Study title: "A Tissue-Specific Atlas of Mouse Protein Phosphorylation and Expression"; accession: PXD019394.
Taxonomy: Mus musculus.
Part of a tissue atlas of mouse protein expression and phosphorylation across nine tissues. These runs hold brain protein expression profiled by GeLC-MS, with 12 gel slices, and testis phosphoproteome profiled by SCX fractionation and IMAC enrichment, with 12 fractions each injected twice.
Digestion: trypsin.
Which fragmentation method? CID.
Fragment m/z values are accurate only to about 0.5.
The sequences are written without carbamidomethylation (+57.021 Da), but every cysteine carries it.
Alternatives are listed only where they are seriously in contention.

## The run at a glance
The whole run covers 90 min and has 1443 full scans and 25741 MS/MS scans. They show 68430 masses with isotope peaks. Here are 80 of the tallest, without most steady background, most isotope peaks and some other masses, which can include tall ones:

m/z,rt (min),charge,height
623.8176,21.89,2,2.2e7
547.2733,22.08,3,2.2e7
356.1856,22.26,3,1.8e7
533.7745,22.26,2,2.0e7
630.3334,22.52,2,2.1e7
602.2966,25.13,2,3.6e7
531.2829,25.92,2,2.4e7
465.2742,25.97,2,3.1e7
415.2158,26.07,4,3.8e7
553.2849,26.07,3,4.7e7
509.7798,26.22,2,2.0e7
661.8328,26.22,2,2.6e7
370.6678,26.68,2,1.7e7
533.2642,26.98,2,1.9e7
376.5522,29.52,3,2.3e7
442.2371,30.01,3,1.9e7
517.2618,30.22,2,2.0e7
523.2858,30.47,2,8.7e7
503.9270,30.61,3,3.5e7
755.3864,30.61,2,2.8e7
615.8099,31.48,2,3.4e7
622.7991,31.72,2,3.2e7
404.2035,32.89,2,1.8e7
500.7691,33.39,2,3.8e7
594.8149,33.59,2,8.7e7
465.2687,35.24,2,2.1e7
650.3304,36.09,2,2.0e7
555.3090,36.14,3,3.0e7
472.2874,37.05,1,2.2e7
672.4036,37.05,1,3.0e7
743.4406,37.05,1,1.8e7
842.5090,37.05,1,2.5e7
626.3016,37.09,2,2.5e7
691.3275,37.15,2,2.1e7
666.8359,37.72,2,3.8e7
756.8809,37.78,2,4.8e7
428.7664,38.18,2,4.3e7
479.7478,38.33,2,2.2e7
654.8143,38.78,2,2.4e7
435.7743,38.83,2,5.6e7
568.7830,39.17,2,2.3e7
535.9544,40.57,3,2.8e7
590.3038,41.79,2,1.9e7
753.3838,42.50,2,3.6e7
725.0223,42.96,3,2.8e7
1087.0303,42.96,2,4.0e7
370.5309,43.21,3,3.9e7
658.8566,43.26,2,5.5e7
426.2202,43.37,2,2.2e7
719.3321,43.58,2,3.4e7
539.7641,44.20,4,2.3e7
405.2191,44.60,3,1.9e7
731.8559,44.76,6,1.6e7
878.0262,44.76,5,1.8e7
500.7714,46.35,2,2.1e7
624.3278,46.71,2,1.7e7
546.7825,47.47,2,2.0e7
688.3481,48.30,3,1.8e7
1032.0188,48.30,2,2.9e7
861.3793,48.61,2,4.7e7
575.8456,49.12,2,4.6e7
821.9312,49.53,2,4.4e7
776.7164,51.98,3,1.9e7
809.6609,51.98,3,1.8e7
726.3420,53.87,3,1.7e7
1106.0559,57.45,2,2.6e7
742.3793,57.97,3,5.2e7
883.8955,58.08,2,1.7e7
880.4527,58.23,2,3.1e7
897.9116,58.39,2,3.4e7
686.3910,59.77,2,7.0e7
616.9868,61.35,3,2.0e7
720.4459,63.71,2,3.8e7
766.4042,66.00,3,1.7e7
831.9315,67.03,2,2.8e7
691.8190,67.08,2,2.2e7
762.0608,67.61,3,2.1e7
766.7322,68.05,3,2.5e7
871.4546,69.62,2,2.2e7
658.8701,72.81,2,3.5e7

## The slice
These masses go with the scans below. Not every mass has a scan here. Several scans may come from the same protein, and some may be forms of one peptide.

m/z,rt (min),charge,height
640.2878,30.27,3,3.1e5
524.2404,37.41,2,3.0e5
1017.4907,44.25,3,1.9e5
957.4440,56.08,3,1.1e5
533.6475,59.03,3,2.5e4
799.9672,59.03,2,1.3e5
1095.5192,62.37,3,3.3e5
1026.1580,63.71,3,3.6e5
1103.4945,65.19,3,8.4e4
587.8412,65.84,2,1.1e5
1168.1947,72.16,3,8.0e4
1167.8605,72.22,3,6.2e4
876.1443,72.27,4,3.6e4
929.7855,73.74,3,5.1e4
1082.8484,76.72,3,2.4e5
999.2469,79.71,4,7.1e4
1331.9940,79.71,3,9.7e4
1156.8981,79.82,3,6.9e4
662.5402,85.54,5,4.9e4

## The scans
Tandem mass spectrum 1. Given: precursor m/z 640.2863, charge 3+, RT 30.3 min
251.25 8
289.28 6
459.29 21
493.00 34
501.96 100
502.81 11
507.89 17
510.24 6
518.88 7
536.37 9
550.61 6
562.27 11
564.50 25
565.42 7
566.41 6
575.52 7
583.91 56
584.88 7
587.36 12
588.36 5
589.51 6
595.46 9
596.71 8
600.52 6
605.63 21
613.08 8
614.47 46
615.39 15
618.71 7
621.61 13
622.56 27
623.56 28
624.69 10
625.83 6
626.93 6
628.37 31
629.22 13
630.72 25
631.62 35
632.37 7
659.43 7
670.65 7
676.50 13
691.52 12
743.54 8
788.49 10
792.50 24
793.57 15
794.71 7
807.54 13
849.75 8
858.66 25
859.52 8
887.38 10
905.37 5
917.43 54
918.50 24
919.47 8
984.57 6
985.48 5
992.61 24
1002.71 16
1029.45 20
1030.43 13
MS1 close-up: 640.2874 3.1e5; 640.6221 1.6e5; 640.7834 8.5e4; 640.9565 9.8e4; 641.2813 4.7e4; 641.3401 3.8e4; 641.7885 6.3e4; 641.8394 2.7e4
Potential peptides:
- DREEEEEPLTEQTEGK (confidence 99%)
Source protein: WD repeat-containing protein 81 (Wdr81, Q5ND34)
Labelled peaks:
562.27,y(5)
691.52,y(6)
792.50,y(7)
905.37,y(8)
1002.71,y(9)
501.96,y(9)^2
659.43,b(5)
788.49,b(6)
917.43,b(7)
459.29,b(7)^2
507.89,b(8)^2
564.50,b(9)^2
743.54,b(12)^2
858.66,b(14)^2
984.57,y(9)-H2O
493.00,y(9)-H2O^2
793.57,y(7)+i
918.50,b(7)+i

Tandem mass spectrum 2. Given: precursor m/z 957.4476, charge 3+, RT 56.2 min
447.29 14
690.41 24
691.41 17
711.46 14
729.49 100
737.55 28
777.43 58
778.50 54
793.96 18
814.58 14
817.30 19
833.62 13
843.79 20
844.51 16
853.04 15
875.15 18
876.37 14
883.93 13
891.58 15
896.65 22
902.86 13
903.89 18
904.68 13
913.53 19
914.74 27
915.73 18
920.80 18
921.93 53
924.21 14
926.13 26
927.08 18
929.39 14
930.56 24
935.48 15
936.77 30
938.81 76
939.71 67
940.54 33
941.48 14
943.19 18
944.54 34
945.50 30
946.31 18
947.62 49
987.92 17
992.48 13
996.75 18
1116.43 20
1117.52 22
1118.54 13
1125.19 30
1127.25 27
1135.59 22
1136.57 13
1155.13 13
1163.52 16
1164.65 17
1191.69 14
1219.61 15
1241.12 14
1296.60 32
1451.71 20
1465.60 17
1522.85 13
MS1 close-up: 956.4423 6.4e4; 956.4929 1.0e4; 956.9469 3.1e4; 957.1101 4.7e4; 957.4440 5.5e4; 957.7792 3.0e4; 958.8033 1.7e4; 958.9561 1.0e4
Potential peptides:
- YEQTVQELSSACSPDTSALQLEQER selected as M+1 (confidence 70%)
Source protein: Thyroid hormone receptor interactor 11 (Trip11, B2RY51), if the peptide is right
Labelled peaks:
737.55,y(13)^2
817.30,y(14)^2
853.04,y(15)^2
896.65,y(16)^2
996.75,y(18)^2
1125.19,y(20)^2
1155.13,b(21)^2
1465.60,b(13)-H2O
1219.61,b(22)^2 or b(11)-NH3

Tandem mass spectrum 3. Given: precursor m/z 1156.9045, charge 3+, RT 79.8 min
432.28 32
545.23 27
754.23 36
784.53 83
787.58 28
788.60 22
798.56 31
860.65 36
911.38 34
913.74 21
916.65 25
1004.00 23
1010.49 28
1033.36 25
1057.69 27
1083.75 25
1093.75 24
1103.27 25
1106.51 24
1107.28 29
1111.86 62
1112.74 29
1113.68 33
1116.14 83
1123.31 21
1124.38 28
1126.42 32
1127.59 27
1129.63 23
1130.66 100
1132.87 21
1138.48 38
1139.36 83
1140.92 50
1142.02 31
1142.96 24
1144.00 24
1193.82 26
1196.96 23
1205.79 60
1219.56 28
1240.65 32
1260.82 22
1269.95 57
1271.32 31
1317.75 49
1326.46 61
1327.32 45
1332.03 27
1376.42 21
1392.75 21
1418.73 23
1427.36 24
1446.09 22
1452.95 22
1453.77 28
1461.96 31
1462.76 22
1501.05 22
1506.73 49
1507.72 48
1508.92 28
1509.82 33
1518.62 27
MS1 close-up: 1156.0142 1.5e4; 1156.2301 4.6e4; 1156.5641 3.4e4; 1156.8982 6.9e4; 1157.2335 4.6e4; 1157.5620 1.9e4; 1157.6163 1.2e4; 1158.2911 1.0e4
Potential peptides:
- CQTLLTVLQTSGTGSEAGGVNSNQFEELLQER selected as M+2 (confidence 55%)
- CQTLLTVLQTSGTGSEAGGVN(+0.98)SNQFEELLQER selected as M+1 (confidence 20%)
- CQTLLTVLQTSGTGSEAGGVNSN(+0.98)QFEELLQER selected as M+1 (confidence 5%)
A deamidated peptide is hard to tell from a heavier isotope of the unmodified one.
Source protein: Thyroid hormone receptor interactor 11 (Trip11, B2RY51)
Labelled peaks for the leading candidate:
432.28,y(3)
545.23,y(4)
787.58,y(6)
916.65,y(7)
1392.75,y(11)
1506.73,y(12)
860.65,y(15)^2
1004.00,y(18)^2
1111.86,y(21)^2
1205.79,y(23)^2
1269.95,y(24)^2
1326.46,y(25)^2
1057.69,b(9)
1138.48,b(23)^2
1461.96,b(28)^2
1518.62,b(29)^2
1260.82,y(24)-H2O^2
1129.63,b(23)-H2O^2
1193.82,b(24)-H2O^2
1452.95,b(28)-H2O^2
1507.72,y(12)+i

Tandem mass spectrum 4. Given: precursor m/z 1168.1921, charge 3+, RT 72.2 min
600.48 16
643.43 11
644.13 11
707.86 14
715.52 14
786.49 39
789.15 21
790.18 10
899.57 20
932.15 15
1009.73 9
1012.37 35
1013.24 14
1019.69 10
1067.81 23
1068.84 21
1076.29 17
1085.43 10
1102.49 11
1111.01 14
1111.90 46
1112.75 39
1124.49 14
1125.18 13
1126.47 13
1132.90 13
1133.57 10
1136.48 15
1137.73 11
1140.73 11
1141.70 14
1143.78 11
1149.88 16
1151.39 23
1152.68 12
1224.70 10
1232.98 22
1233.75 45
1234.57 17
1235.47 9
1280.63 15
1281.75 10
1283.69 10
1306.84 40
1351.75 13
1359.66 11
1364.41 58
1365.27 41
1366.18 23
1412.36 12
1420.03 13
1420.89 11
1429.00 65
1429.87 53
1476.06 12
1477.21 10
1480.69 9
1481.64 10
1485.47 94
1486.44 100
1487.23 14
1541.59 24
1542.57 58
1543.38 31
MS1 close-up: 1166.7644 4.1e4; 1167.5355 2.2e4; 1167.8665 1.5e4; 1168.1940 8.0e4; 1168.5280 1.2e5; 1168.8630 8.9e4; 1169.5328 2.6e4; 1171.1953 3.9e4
Potential peptides:
- AGAGYILEDFNEAQCNTAYQ(+0.98)CLLIADQHCR (confidence 40%)
- AGAGYILEDFNEAQCNTAYQCLLIADQHCR selected as M+1 (confidence 20%)
- AGAGYILEDFNEAQ(+0.98)CNTAYQCLLIADQHCR (confidence 15%)
- AGAGYILEDFNEAQCN(+0.98)TAYQCLLIADQHCR (confidence 10%)
Source protein: TP53-binding protein 1 (Tp53bp1, P70399)
Labelled peaks for the leading candidate:
786.49,y(6)
899.57,y(7)
643.43,y(10)^2
707.86,y(11)^2
1111.90,y(18)^2
1233.75,y(20)^2
1306.84,y(21)^2
1364.41,y(22)^2
1429.00,y(23)^2
1485.47,y(24)^2
1542.57,y(25)^2
1151.39,b(11)
1280.63,b(12)
1351.75,b(13)
1133.57,b(11)-H2O
1012.37,y(8) or y(16)^2
1281.75,b(12)+i

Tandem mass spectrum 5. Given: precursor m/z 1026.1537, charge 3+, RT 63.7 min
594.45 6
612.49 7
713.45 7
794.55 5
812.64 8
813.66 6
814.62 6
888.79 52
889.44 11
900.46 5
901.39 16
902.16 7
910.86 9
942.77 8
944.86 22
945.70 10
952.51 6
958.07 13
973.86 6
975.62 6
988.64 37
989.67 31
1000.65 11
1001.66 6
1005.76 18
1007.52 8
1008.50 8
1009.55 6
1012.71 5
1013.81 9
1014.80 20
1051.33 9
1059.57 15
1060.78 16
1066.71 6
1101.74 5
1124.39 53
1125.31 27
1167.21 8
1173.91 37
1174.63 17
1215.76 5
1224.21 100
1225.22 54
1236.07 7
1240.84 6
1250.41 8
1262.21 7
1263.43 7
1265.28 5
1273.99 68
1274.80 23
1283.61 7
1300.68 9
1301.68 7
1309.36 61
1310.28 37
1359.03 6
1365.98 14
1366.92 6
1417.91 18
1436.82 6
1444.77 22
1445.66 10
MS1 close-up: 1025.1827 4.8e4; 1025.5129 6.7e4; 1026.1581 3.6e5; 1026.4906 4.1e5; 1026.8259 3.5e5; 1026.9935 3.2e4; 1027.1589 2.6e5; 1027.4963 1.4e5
Potential peptides:
- TSSALAVTVEAASLPEEEKEEEELEEEK (confidence 90%)
Source protein: TP53-binding protein 1 (Tp53bp1, P70399)
Labelled peaks:
888.79,y(14)^2
944.86,y(15)^2
988.64,y(16)^2
1059.57,y(18)^2
1124.39,y(19)^2
1173.91,y(20)^2
1224.21,y(21)^2
1273.99,y(22)^2
1309.36,y(23)^2
1365.98,y(24)^2
910.86,y(24)^3
1444.77,y(26)^2
1101.74,b(12)
713.45,b(8)-H2O

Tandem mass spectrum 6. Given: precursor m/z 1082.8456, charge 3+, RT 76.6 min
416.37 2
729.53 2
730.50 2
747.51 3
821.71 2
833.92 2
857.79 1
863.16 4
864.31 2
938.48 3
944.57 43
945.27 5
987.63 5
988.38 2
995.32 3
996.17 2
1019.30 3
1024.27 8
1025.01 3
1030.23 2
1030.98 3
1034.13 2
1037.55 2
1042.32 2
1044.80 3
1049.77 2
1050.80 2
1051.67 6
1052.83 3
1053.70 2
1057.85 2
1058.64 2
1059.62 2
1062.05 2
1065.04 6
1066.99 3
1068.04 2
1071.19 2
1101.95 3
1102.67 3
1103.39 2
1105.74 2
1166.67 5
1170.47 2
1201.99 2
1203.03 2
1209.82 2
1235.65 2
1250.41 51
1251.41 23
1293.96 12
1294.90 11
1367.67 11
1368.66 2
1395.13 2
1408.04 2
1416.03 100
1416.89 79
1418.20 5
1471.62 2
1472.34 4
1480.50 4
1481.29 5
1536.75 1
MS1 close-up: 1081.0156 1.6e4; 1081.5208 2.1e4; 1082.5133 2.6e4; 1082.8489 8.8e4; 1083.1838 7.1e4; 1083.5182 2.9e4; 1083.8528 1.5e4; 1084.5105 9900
Potential peptides:
- ASQEPFSPAEDVMETDLLEGLAAN(+0.98)QDRPSK (confidence 60%)
- ASQEPFSPAEDVMETDLLEGLAANQ(+0.98)DRPSK (confidence 15%)
The peaks do not settle the modification site.
Source protein: TP53-binding protein 1 (Tp53bp1, P70399), if the peptide is right
Labelled peaks for the leading candidate:
987.63,y(9)
995.32,y(18)^2
1293.96,y(24)^2
1367.67,y(25)^2
1416.03,y(26)^2
944.57,y(26)^3
416.37,b(4)
747.51,b(7)
1250.41,b(24)-H2O^2 or y(23)^2

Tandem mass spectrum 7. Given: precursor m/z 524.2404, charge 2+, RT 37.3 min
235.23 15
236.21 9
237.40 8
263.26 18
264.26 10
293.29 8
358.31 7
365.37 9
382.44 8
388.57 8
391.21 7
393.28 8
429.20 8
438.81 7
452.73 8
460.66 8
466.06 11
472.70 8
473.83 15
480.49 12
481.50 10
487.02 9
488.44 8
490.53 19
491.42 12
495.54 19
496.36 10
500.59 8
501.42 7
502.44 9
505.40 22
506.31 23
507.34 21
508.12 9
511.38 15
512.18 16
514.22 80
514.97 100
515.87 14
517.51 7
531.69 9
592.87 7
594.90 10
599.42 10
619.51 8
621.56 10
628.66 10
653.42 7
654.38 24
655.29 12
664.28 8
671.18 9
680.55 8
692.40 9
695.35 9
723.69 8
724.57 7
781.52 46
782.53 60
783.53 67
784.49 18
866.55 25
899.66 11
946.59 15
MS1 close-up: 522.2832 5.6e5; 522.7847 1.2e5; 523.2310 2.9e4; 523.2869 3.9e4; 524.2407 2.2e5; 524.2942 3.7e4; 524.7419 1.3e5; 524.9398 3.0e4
Potential peptides: not identified

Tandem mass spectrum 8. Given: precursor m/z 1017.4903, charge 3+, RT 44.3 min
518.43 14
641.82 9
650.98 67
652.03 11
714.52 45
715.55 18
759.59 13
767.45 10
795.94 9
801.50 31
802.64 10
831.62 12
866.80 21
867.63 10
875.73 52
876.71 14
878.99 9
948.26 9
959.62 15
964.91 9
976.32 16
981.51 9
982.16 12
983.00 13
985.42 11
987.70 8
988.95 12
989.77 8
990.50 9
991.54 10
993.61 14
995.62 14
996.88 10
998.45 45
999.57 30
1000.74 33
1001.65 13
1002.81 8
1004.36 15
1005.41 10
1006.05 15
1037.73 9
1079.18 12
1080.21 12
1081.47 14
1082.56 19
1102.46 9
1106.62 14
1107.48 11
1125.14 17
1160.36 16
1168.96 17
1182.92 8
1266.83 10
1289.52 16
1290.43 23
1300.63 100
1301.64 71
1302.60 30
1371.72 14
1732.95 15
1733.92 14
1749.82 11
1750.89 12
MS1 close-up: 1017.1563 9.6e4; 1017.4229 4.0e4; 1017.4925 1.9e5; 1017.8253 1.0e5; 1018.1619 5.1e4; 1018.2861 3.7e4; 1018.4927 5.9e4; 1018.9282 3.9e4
Potential peptides:
- QSEQPVKPVGPVMDDAAPEDSASPVSQQR selected as M+1 (confidence 75%)
Source protein: TP53-binding protein 1 (Tp53bp1, P70399), if the peptide is right
Labelled peaks:
518.43,y(4)
714.52,y(6)
801.50,y(7)
959.62,y(9)
1300.63,y(12)
650.98,y(12)^2
1371.72,y(13)
1000.74,y(19)^2
1289.52,y(25)^2
993.61,b(9)
1749.82,b(17)
875.73,b(17)^2
988.95,b(19)^2
1125.14,b(22)^2
1168.96,b(23)^2
1266.83,b(25)^2
715.55,y(6)+i
802.64,y(7)+i
1301.64,y(12)+i
1750.89,b(17)+i

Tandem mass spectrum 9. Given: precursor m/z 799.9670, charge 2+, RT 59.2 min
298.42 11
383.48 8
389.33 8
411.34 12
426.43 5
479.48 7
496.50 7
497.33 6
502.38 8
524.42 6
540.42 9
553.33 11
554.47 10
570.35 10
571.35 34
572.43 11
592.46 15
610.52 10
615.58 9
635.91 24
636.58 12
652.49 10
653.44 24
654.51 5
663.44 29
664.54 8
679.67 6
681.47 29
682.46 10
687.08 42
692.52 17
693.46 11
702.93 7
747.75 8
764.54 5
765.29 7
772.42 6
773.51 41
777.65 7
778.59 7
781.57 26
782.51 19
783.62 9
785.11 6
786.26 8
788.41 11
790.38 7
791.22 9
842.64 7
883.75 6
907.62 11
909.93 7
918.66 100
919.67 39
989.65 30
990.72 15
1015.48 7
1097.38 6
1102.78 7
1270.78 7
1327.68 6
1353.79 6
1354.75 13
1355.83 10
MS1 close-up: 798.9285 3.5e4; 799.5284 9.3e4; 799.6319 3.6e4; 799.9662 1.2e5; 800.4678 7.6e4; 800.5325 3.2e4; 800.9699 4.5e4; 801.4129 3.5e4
Potential peptides:
- LAGSPALAPEPPLIPR (confidence 99%)
Source protein: WD repeat-containing protein 81 (Wdr81, Q5ND34)
Labelled peaks:
692.52,y(6)
918.66,y(8)
989.65,y(9)
1102.78,y(10)
1270.78,y(12)
635.91,y(12)^2
679.67,y(13)^2
426.43,b(5)
497.33,b(6)
610.52,b(7)
681.47,b(8)
907.62,b(10)
1327.68,b(14)
592.46,b(7)-H2O
663.44,b(8)-H2O
653.44,a(8)
791.22,p-H2O^2
664.54,b(8)-H2O+i
682.46,b(8)+i
919.67,y(8)+i
990.72,y(9)+i

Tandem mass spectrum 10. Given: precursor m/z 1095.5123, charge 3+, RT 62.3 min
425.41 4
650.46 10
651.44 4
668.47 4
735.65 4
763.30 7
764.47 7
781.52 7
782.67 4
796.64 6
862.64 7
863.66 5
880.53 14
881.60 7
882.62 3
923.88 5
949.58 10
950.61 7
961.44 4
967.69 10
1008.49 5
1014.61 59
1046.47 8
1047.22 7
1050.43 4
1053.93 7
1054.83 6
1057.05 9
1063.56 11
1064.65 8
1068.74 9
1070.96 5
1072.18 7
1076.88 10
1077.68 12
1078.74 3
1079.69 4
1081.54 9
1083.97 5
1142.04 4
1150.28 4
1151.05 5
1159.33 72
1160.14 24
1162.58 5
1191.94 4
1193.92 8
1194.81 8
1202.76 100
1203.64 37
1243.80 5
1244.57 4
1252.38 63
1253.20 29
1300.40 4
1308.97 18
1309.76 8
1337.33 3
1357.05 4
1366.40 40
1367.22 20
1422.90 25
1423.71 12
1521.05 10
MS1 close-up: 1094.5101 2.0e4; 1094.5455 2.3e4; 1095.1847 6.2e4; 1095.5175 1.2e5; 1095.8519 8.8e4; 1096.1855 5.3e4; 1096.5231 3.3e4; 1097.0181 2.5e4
Potential peptides:
- ENPVLDIVSNPEQSAVEQGDSN(+0.98)SSFNEHLK (confidence 30%)
- ENPVLDIVSNPEQ(+0.98)SAVEQGDSNSSFNEHLK (confidence 25%)
- ENPVLDIVSNPEQSAVEQ(+0.98)GDSNSSFNEHLK (confidence 25%)
The peaks do not settle the modification site.
Source protein: TP53-binding protein 1 (Tp53bp1, P70399), if the peptide is right
Labelled peaks for the leading candidate:
961.44,y(8)
1076.88,y(9)
1159.33,y(21)^2
1202.76,y(22)^2
1252.38,y(23)^2
1308.97,y(24)^2
1366.40,y(25)^2
1014.61,y(28)^3
781.52,b(7)
880.53,b(8)
967.69,b(9)
1081.54,b(10)
1162.58,b(22)^2
650.46,b(6)-H2O
764.47,b(7)-NH3
862.64,b(8)-H2O
1063.56,b(10)-H2O
949.58,b(9)-H2O or y(26)^3
881.60,b(8)+i

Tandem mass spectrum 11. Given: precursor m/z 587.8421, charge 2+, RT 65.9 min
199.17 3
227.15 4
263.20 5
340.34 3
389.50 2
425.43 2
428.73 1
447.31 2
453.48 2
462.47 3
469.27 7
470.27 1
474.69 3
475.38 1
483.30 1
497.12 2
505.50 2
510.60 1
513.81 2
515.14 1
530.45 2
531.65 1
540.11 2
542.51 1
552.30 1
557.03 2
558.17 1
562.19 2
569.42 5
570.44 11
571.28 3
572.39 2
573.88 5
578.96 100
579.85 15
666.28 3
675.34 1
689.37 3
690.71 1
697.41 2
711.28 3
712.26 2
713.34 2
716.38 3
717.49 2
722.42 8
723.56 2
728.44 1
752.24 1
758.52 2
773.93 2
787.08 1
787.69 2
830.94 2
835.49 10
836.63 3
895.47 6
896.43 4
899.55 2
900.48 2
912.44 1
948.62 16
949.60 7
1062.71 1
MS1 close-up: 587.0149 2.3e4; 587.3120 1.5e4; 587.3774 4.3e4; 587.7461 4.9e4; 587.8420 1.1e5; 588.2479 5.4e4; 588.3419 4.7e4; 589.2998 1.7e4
Potential peptides:
- ILILEMDISK (confidence 95%)
Source protein: Thyroid hormone receptor interactor 11 (Trip11, B2RY51)
Labelled peaks:
462.47,y(4)
722.42,y(6)
835.49,y(7)
948.62,y(8)
227.15,b(2)
340.34,b(3)
199.17,a(2)
578.96,p-H2O^2
723.56,y(6)+i
836.63,y(7)+i
949.60,y(8)+i

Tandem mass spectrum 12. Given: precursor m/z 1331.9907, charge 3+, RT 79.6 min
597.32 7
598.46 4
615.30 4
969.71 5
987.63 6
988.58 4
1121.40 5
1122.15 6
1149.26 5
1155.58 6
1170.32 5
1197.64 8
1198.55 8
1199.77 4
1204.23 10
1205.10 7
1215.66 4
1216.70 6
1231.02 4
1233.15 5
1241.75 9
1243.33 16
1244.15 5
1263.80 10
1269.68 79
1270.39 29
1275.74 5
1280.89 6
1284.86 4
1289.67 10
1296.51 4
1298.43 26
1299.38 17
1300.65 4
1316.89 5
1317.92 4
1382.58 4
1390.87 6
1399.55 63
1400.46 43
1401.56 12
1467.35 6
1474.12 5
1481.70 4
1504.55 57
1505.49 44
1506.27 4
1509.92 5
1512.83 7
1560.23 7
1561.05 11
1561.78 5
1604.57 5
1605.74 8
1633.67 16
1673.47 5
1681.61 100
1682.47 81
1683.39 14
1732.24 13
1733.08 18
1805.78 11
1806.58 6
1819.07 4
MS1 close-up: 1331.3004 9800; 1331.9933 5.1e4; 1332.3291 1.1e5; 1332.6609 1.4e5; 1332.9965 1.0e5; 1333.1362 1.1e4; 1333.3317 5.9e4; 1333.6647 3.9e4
Potential peptides:
- STPVFTPGSLPIPSQPEFSHDIFIPSPSLEEPSDDVK (confidence 90%)
Source protein: TP53-binding protein 1 (Tp53bp1, P70399)
Labelled peaks:
1215.66,y(11)
1512.83,y(14)
1243.33,y(22)^2
1504.55,y(27)^2
1561.05,y(28)^2
1604.57,y(29)^2
1681.61,y(31)^2
1732.24,y(32)^2
1805.78,y(33)^2
1204.23,y(33)^3
1269.68,y(35)^3
987.63,b(10)
1197.64,b(12)
1509.92,b(15)
1241.75,b(23)^2
1298.43,b(24)^2
1382.58,y(13)-NH3
615.30,b(6)-H2O
1399.55,y(13) or y(25)^2
988.58,b(10)+i

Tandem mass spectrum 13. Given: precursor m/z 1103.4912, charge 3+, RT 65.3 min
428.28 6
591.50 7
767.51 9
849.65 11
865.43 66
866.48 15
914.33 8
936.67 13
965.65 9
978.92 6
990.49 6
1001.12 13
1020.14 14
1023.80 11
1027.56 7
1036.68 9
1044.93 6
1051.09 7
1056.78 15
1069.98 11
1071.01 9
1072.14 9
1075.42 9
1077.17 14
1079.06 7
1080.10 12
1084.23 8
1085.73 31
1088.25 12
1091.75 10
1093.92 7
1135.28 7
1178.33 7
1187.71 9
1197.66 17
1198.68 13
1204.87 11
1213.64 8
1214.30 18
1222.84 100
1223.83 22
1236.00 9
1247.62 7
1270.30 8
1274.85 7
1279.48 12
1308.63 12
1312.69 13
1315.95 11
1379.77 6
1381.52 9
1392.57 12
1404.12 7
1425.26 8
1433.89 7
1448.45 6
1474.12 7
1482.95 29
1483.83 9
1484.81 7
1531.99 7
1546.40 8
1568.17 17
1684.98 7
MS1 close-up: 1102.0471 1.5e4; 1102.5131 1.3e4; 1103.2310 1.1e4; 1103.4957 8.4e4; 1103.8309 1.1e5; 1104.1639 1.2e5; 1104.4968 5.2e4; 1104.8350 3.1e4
Potential peptides:
- RSDS(+79.97)PEIPFQAATGSSDGLDSSSSGNSFVGLR (confidence 80%)
- RS(+79.97)DSPEIPFQAATGSSDGLDSSSSGNSFVGLR (confidence 20%)
The peaks do not settle the modification site.
Source protein: TP53-binding protein 1 (Tp53bp1, P70399)
Labelled peaks for the leading candidate:
591.50,y(5)
849.65,y(8)
936.67,y(9)
1197.66,y(12)
1312.69,y(13)
1684.98,y(17)
965.65,y(20)^2
1001.12,y(21)^2
1036.68,y(22)^2
1222.84,y(25)^2
1279.48,y(26)^2
1392.57,y(28)^2
865.43,b(7)
1308.63,b(11)
1379.77,b(12)
1056.78,b(20)^2
1315.95,b(26)^2
1027.56,y(22)-H2O^2
1213.64,y(25)-H2O^2
1270.30,y(26)-H2O^2
428.28,b(4)-H3PO4
767.51,b(7)-H3PO4
1051.09,b(21)-H3PO4^2
1433.89,b(29)-H3PO4^2
1091.75,y(23)-H2O^2 or b(21)-NH3^2
1482.95,b(29)^2 or y(15)
866.48,b(7)+i
1198.68,y(12)+i

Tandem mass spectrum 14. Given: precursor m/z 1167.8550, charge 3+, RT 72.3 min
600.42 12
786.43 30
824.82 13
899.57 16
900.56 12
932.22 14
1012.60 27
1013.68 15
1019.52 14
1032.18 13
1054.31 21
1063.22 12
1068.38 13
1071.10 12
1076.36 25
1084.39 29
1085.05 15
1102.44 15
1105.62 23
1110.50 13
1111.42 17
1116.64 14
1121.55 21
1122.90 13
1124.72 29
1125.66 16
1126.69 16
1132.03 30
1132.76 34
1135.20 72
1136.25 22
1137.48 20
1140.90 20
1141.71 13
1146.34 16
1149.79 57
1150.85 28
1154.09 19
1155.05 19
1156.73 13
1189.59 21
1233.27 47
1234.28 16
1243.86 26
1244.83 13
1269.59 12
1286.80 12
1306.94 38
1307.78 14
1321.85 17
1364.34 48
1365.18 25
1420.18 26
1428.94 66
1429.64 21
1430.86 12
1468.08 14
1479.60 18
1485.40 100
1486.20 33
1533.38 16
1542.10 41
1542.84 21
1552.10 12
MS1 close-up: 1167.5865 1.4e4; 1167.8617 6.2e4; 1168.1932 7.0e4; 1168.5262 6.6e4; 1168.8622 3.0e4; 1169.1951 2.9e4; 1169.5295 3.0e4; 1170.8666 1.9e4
Potential peptides:
- AGAGYILEDFNEAQCNTAYQCLLIADQHCR (confidence 99%)
Source protein: TP53-binding protein 1 (Tp53bp1, P70399)
Labelled peaks:
600.42,y(4)
786.43,y(6)
899.57,y(7)
1012.60,y(8)
932.22,y(15)^2
1076.36,y(17)^2
1111.42,y(18)^2
1233.27,y(20)^2
1306.94,y(21)^2
1364.34,y(22)^2
1428.94,y(23)^2
1485.40,y(24)^2
1542.10,y(25)^2
1479.60,b(14)
1019.52,b(10)-H2O
1013.68,y(8)+i

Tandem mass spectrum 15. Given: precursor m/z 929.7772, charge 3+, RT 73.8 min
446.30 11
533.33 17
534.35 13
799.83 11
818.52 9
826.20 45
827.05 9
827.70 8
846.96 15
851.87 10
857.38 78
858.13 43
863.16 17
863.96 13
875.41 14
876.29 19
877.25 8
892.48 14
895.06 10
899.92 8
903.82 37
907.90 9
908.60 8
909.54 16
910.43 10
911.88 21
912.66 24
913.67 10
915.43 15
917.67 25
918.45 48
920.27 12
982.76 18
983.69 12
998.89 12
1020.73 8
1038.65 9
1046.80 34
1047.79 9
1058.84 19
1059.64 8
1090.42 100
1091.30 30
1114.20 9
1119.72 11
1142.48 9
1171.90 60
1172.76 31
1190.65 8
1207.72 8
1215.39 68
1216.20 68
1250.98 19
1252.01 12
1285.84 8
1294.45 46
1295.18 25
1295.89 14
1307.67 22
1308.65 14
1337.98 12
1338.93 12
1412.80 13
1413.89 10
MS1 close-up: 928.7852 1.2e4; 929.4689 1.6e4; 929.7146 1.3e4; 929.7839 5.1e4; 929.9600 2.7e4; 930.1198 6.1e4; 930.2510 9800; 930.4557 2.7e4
Potential peptides:
- ISSASYSQDVVYLQQQLHAYAMER (confidence 90%)
Source protein: Thyroid hormone receptor interactor 11 (Trip11, B2RY51)
Labelled peaks:
826.20,y(13)^2
875.41,y(14)^2
982.76,y(16)^2
1046.80,y(17)^2
1090.42,y(18)^2
1171.90,y(19)^2
1215.39,y(20)^2
1250.98,y(21)^2
1294.45,y(22)^2
1337.98,y(23)^2
446.30,b(5)
1038.65,b(10)
899.92,b(16)^2

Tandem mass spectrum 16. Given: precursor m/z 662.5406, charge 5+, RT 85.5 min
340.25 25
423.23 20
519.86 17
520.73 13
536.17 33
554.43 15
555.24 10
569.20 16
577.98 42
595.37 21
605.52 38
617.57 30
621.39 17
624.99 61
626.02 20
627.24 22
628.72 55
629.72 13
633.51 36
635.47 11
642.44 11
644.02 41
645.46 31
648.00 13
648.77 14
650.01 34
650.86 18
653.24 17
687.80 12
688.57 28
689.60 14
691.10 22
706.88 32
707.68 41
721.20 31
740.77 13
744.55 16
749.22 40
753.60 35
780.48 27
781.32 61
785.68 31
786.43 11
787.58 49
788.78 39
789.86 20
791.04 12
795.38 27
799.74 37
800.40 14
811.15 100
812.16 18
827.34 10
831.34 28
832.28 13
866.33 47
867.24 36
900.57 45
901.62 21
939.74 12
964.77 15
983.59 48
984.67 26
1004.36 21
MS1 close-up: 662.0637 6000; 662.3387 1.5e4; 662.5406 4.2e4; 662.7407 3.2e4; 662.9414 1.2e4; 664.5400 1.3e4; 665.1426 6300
Potential peptides:
- IGQEMVQQHLSEPVATFFQVFSHLHELR selected as M+1 (confidence 85%)
Source protein: WD repeat-containing protein 81 (Wdr81, Q5ND34)
Labelled peaks:
554.43,y(4)
519.86,y(8)^2
633.51,y(10)^2
691.10,b(12)^2
964.77,y(16)^2 or b(25)^3

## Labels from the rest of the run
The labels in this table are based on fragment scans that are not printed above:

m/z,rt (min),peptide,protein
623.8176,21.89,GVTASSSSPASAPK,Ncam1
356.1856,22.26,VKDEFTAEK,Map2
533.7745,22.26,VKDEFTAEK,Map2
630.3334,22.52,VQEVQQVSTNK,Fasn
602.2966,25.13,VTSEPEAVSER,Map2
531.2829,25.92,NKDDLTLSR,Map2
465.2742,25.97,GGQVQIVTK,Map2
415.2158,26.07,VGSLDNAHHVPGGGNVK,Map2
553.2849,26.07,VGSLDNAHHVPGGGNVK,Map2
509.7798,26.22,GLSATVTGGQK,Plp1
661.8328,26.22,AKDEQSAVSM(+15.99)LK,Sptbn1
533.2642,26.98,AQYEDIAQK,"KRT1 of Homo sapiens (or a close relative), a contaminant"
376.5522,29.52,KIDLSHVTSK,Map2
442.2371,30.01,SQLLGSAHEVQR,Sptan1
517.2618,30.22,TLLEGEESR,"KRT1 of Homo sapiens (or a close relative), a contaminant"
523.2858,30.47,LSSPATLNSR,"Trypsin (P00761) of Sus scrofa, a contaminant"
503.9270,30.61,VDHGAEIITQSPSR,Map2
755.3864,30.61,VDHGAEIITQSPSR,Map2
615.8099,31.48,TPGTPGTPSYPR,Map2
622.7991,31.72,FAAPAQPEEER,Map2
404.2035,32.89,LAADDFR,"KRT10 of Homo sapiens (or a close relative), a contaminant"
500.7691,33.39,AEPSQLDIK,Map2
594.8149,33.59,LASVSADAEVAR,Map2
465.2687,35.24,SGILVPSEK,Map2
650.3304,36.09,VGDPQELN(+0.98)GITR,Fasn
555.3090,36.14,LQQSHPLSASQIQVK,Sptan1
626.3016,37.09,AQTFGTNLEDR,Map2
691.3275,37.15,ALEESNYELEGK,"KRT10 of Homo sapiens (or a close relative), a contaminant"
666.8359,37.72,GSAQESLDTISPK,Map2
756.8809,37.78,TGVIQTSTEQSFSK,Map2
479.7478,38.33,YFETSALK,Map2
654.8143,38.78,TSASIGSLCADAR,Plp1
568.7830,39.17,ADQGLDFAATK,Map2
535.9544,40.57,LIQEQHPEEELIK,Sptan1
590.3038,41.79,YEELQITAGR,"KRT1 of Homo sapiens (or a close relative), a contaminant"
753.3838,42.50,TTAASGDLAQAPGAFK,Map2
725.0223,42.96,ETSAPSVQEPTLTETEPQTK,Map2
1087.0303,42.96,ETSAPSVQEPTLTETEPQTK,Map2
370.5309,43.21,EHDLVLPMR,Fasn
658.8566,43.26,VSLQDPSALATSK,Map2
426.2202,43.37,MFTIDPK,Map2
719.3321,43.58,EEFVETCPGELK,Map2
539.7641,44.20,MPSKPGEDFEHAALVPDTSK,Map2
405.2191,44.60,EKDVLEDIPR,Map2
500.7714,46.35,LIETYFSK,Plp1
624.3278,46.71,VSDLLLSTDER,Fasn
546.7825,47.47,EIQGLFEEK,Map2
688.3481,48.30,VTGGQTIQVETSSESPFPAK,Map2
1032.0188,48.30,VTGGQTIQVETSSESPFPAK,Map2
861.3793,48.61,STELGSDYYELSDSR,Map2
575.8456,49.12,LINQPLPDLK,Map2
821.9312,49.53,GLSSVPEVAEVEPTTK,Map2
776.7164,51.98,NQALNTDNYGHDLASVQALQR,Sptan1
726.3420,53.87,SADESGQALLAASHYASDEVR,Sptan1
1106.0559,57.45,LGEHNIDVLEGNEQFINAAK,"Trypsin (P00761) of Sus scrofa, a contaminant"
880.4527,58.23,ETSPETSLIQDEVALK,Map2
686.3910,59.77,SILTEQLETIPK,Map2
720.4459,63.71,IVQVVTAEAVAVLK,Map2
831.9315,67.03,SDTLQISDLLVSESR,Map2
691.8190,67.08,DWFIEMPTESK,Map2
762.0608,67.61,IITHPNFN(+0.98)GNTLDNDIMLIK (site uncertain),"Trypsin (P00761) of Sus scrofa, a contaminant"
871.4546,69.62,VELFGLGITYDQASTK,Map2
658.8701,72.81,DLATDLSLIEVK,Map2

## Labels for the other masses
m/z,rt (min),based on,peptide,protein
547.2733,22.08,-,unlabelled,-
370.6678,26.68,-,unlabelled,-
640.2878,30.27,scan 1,DREEEEEPLTEQTEGK,Wdr81
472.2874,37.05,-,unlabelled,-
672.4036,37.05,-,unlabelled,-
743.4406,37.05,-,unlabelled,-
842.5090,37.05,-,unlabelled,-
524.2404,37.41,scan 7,unlabelled,-
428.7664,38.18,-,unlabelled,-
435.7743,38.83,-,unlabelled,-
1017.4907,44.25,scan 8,QSEQPVKPVGPVMDDAAPEDSASPVSQQR selected as M+1 (uncertain),"Tp53bp1, if the peptide is right"
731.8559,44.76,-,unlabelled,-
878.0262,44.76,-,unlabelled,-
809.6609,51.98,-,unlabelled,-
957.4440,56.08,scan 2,YEQTVQELSSACSPDTSALQLEQER selected as M+1 (uncertain),"Trip11, if the peptide is right"
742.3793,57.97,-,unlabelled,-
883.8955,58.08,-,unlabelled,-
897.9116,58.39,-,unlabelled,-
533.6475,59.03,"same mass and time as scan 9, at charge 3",LAGSPALAPEPPLIPR,Wdr81
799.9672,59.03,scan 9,LAGSPALAPEPPLIPR,Wdr81
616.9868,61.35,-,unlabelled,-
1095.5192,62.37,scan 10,ENPVLDIVSNPEQSAVEQGDSN(+0.98)SSFNEHLK (only a guess),"Tp53bp1, if the peptide is right"
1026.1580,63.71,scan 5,TSSALAVTVEAASLPEEEKEEEELEEEK,Tp53bp1
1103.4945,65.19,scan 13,RSDS(+79.97)PEIPFQAATGSSDGLDSSSSGNSFVGLR (site uncertain),Tp53bp1
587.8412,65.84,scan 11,ILILEMDISK,Trip11
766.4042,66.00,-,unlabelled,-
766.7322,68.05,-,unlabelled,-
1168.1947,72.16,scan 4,AGAGYILEDFNEAQCNTAYQ(+0.98)CLLIADQHCR (modification uncertain),Tp53bp1
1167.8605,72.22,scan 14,AGAGYILEDFNEAQCNTAYQCLLIADQHCR,Tp53bp1
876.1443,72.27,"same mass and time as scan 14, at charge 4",AGAGYILEDFNEAQCNTAYQCLLIADQHCR,Tp53bp1
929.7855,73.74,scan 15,ISSASYSQDVVYLQQQLHAYAMER,Trip11
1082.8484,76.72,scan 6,ASQEPFSPAEDVMETDLLEGLAAN(+0.98)QDRPSK (uncertain),"Tp53bp1, if the peptide is right"
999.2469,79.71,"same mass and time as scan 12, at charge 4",STPVFTPGSLPIPSQPEFSHDIFIPSPSLEEPSDDVK,Tp53bp1
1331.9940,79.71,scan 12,STPVFTPGSLPIPSQPEFSHDIFIPSPSLEEPSDDVK,Tp53bp1
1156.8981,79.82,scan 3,CQTLLTVLQTSGTGSEAGGVNSNQFEELLQER selected as M+2 (uncertain),Trip11
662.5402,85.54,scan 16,IGQEMVQQHLSEPVATFFQVFSHLHELR selected as M+1,Wdr81

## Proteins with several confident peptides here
- Scans 1, 9 and 16: 3 peptides of WD repeat-containing protein 81 (Wdr81, Q5ND34). These scans cover residues 590-605, 1194-1209 and 1405-1432 of its 1934 residues.
- Scans 3, 11 and 15: 3 peptides of Thyroid hormone receptor interactor 11 (Trip11, B2RY51). These scans cover residues 1072-1095, 1177-1208 and 1448-1457 of its 1976 residues. Scan 2 may belong here too.
- Scans 4, 5, 12, 13 and 14: 4 peptides of TP53-binding protein 1 (Tp53bp1, P70399). These scans cover residues 121-148, 439-475, 1456-1487 and 1779-1808 of its 1969 residues. Scans 6, 8 and 10 may belong here too.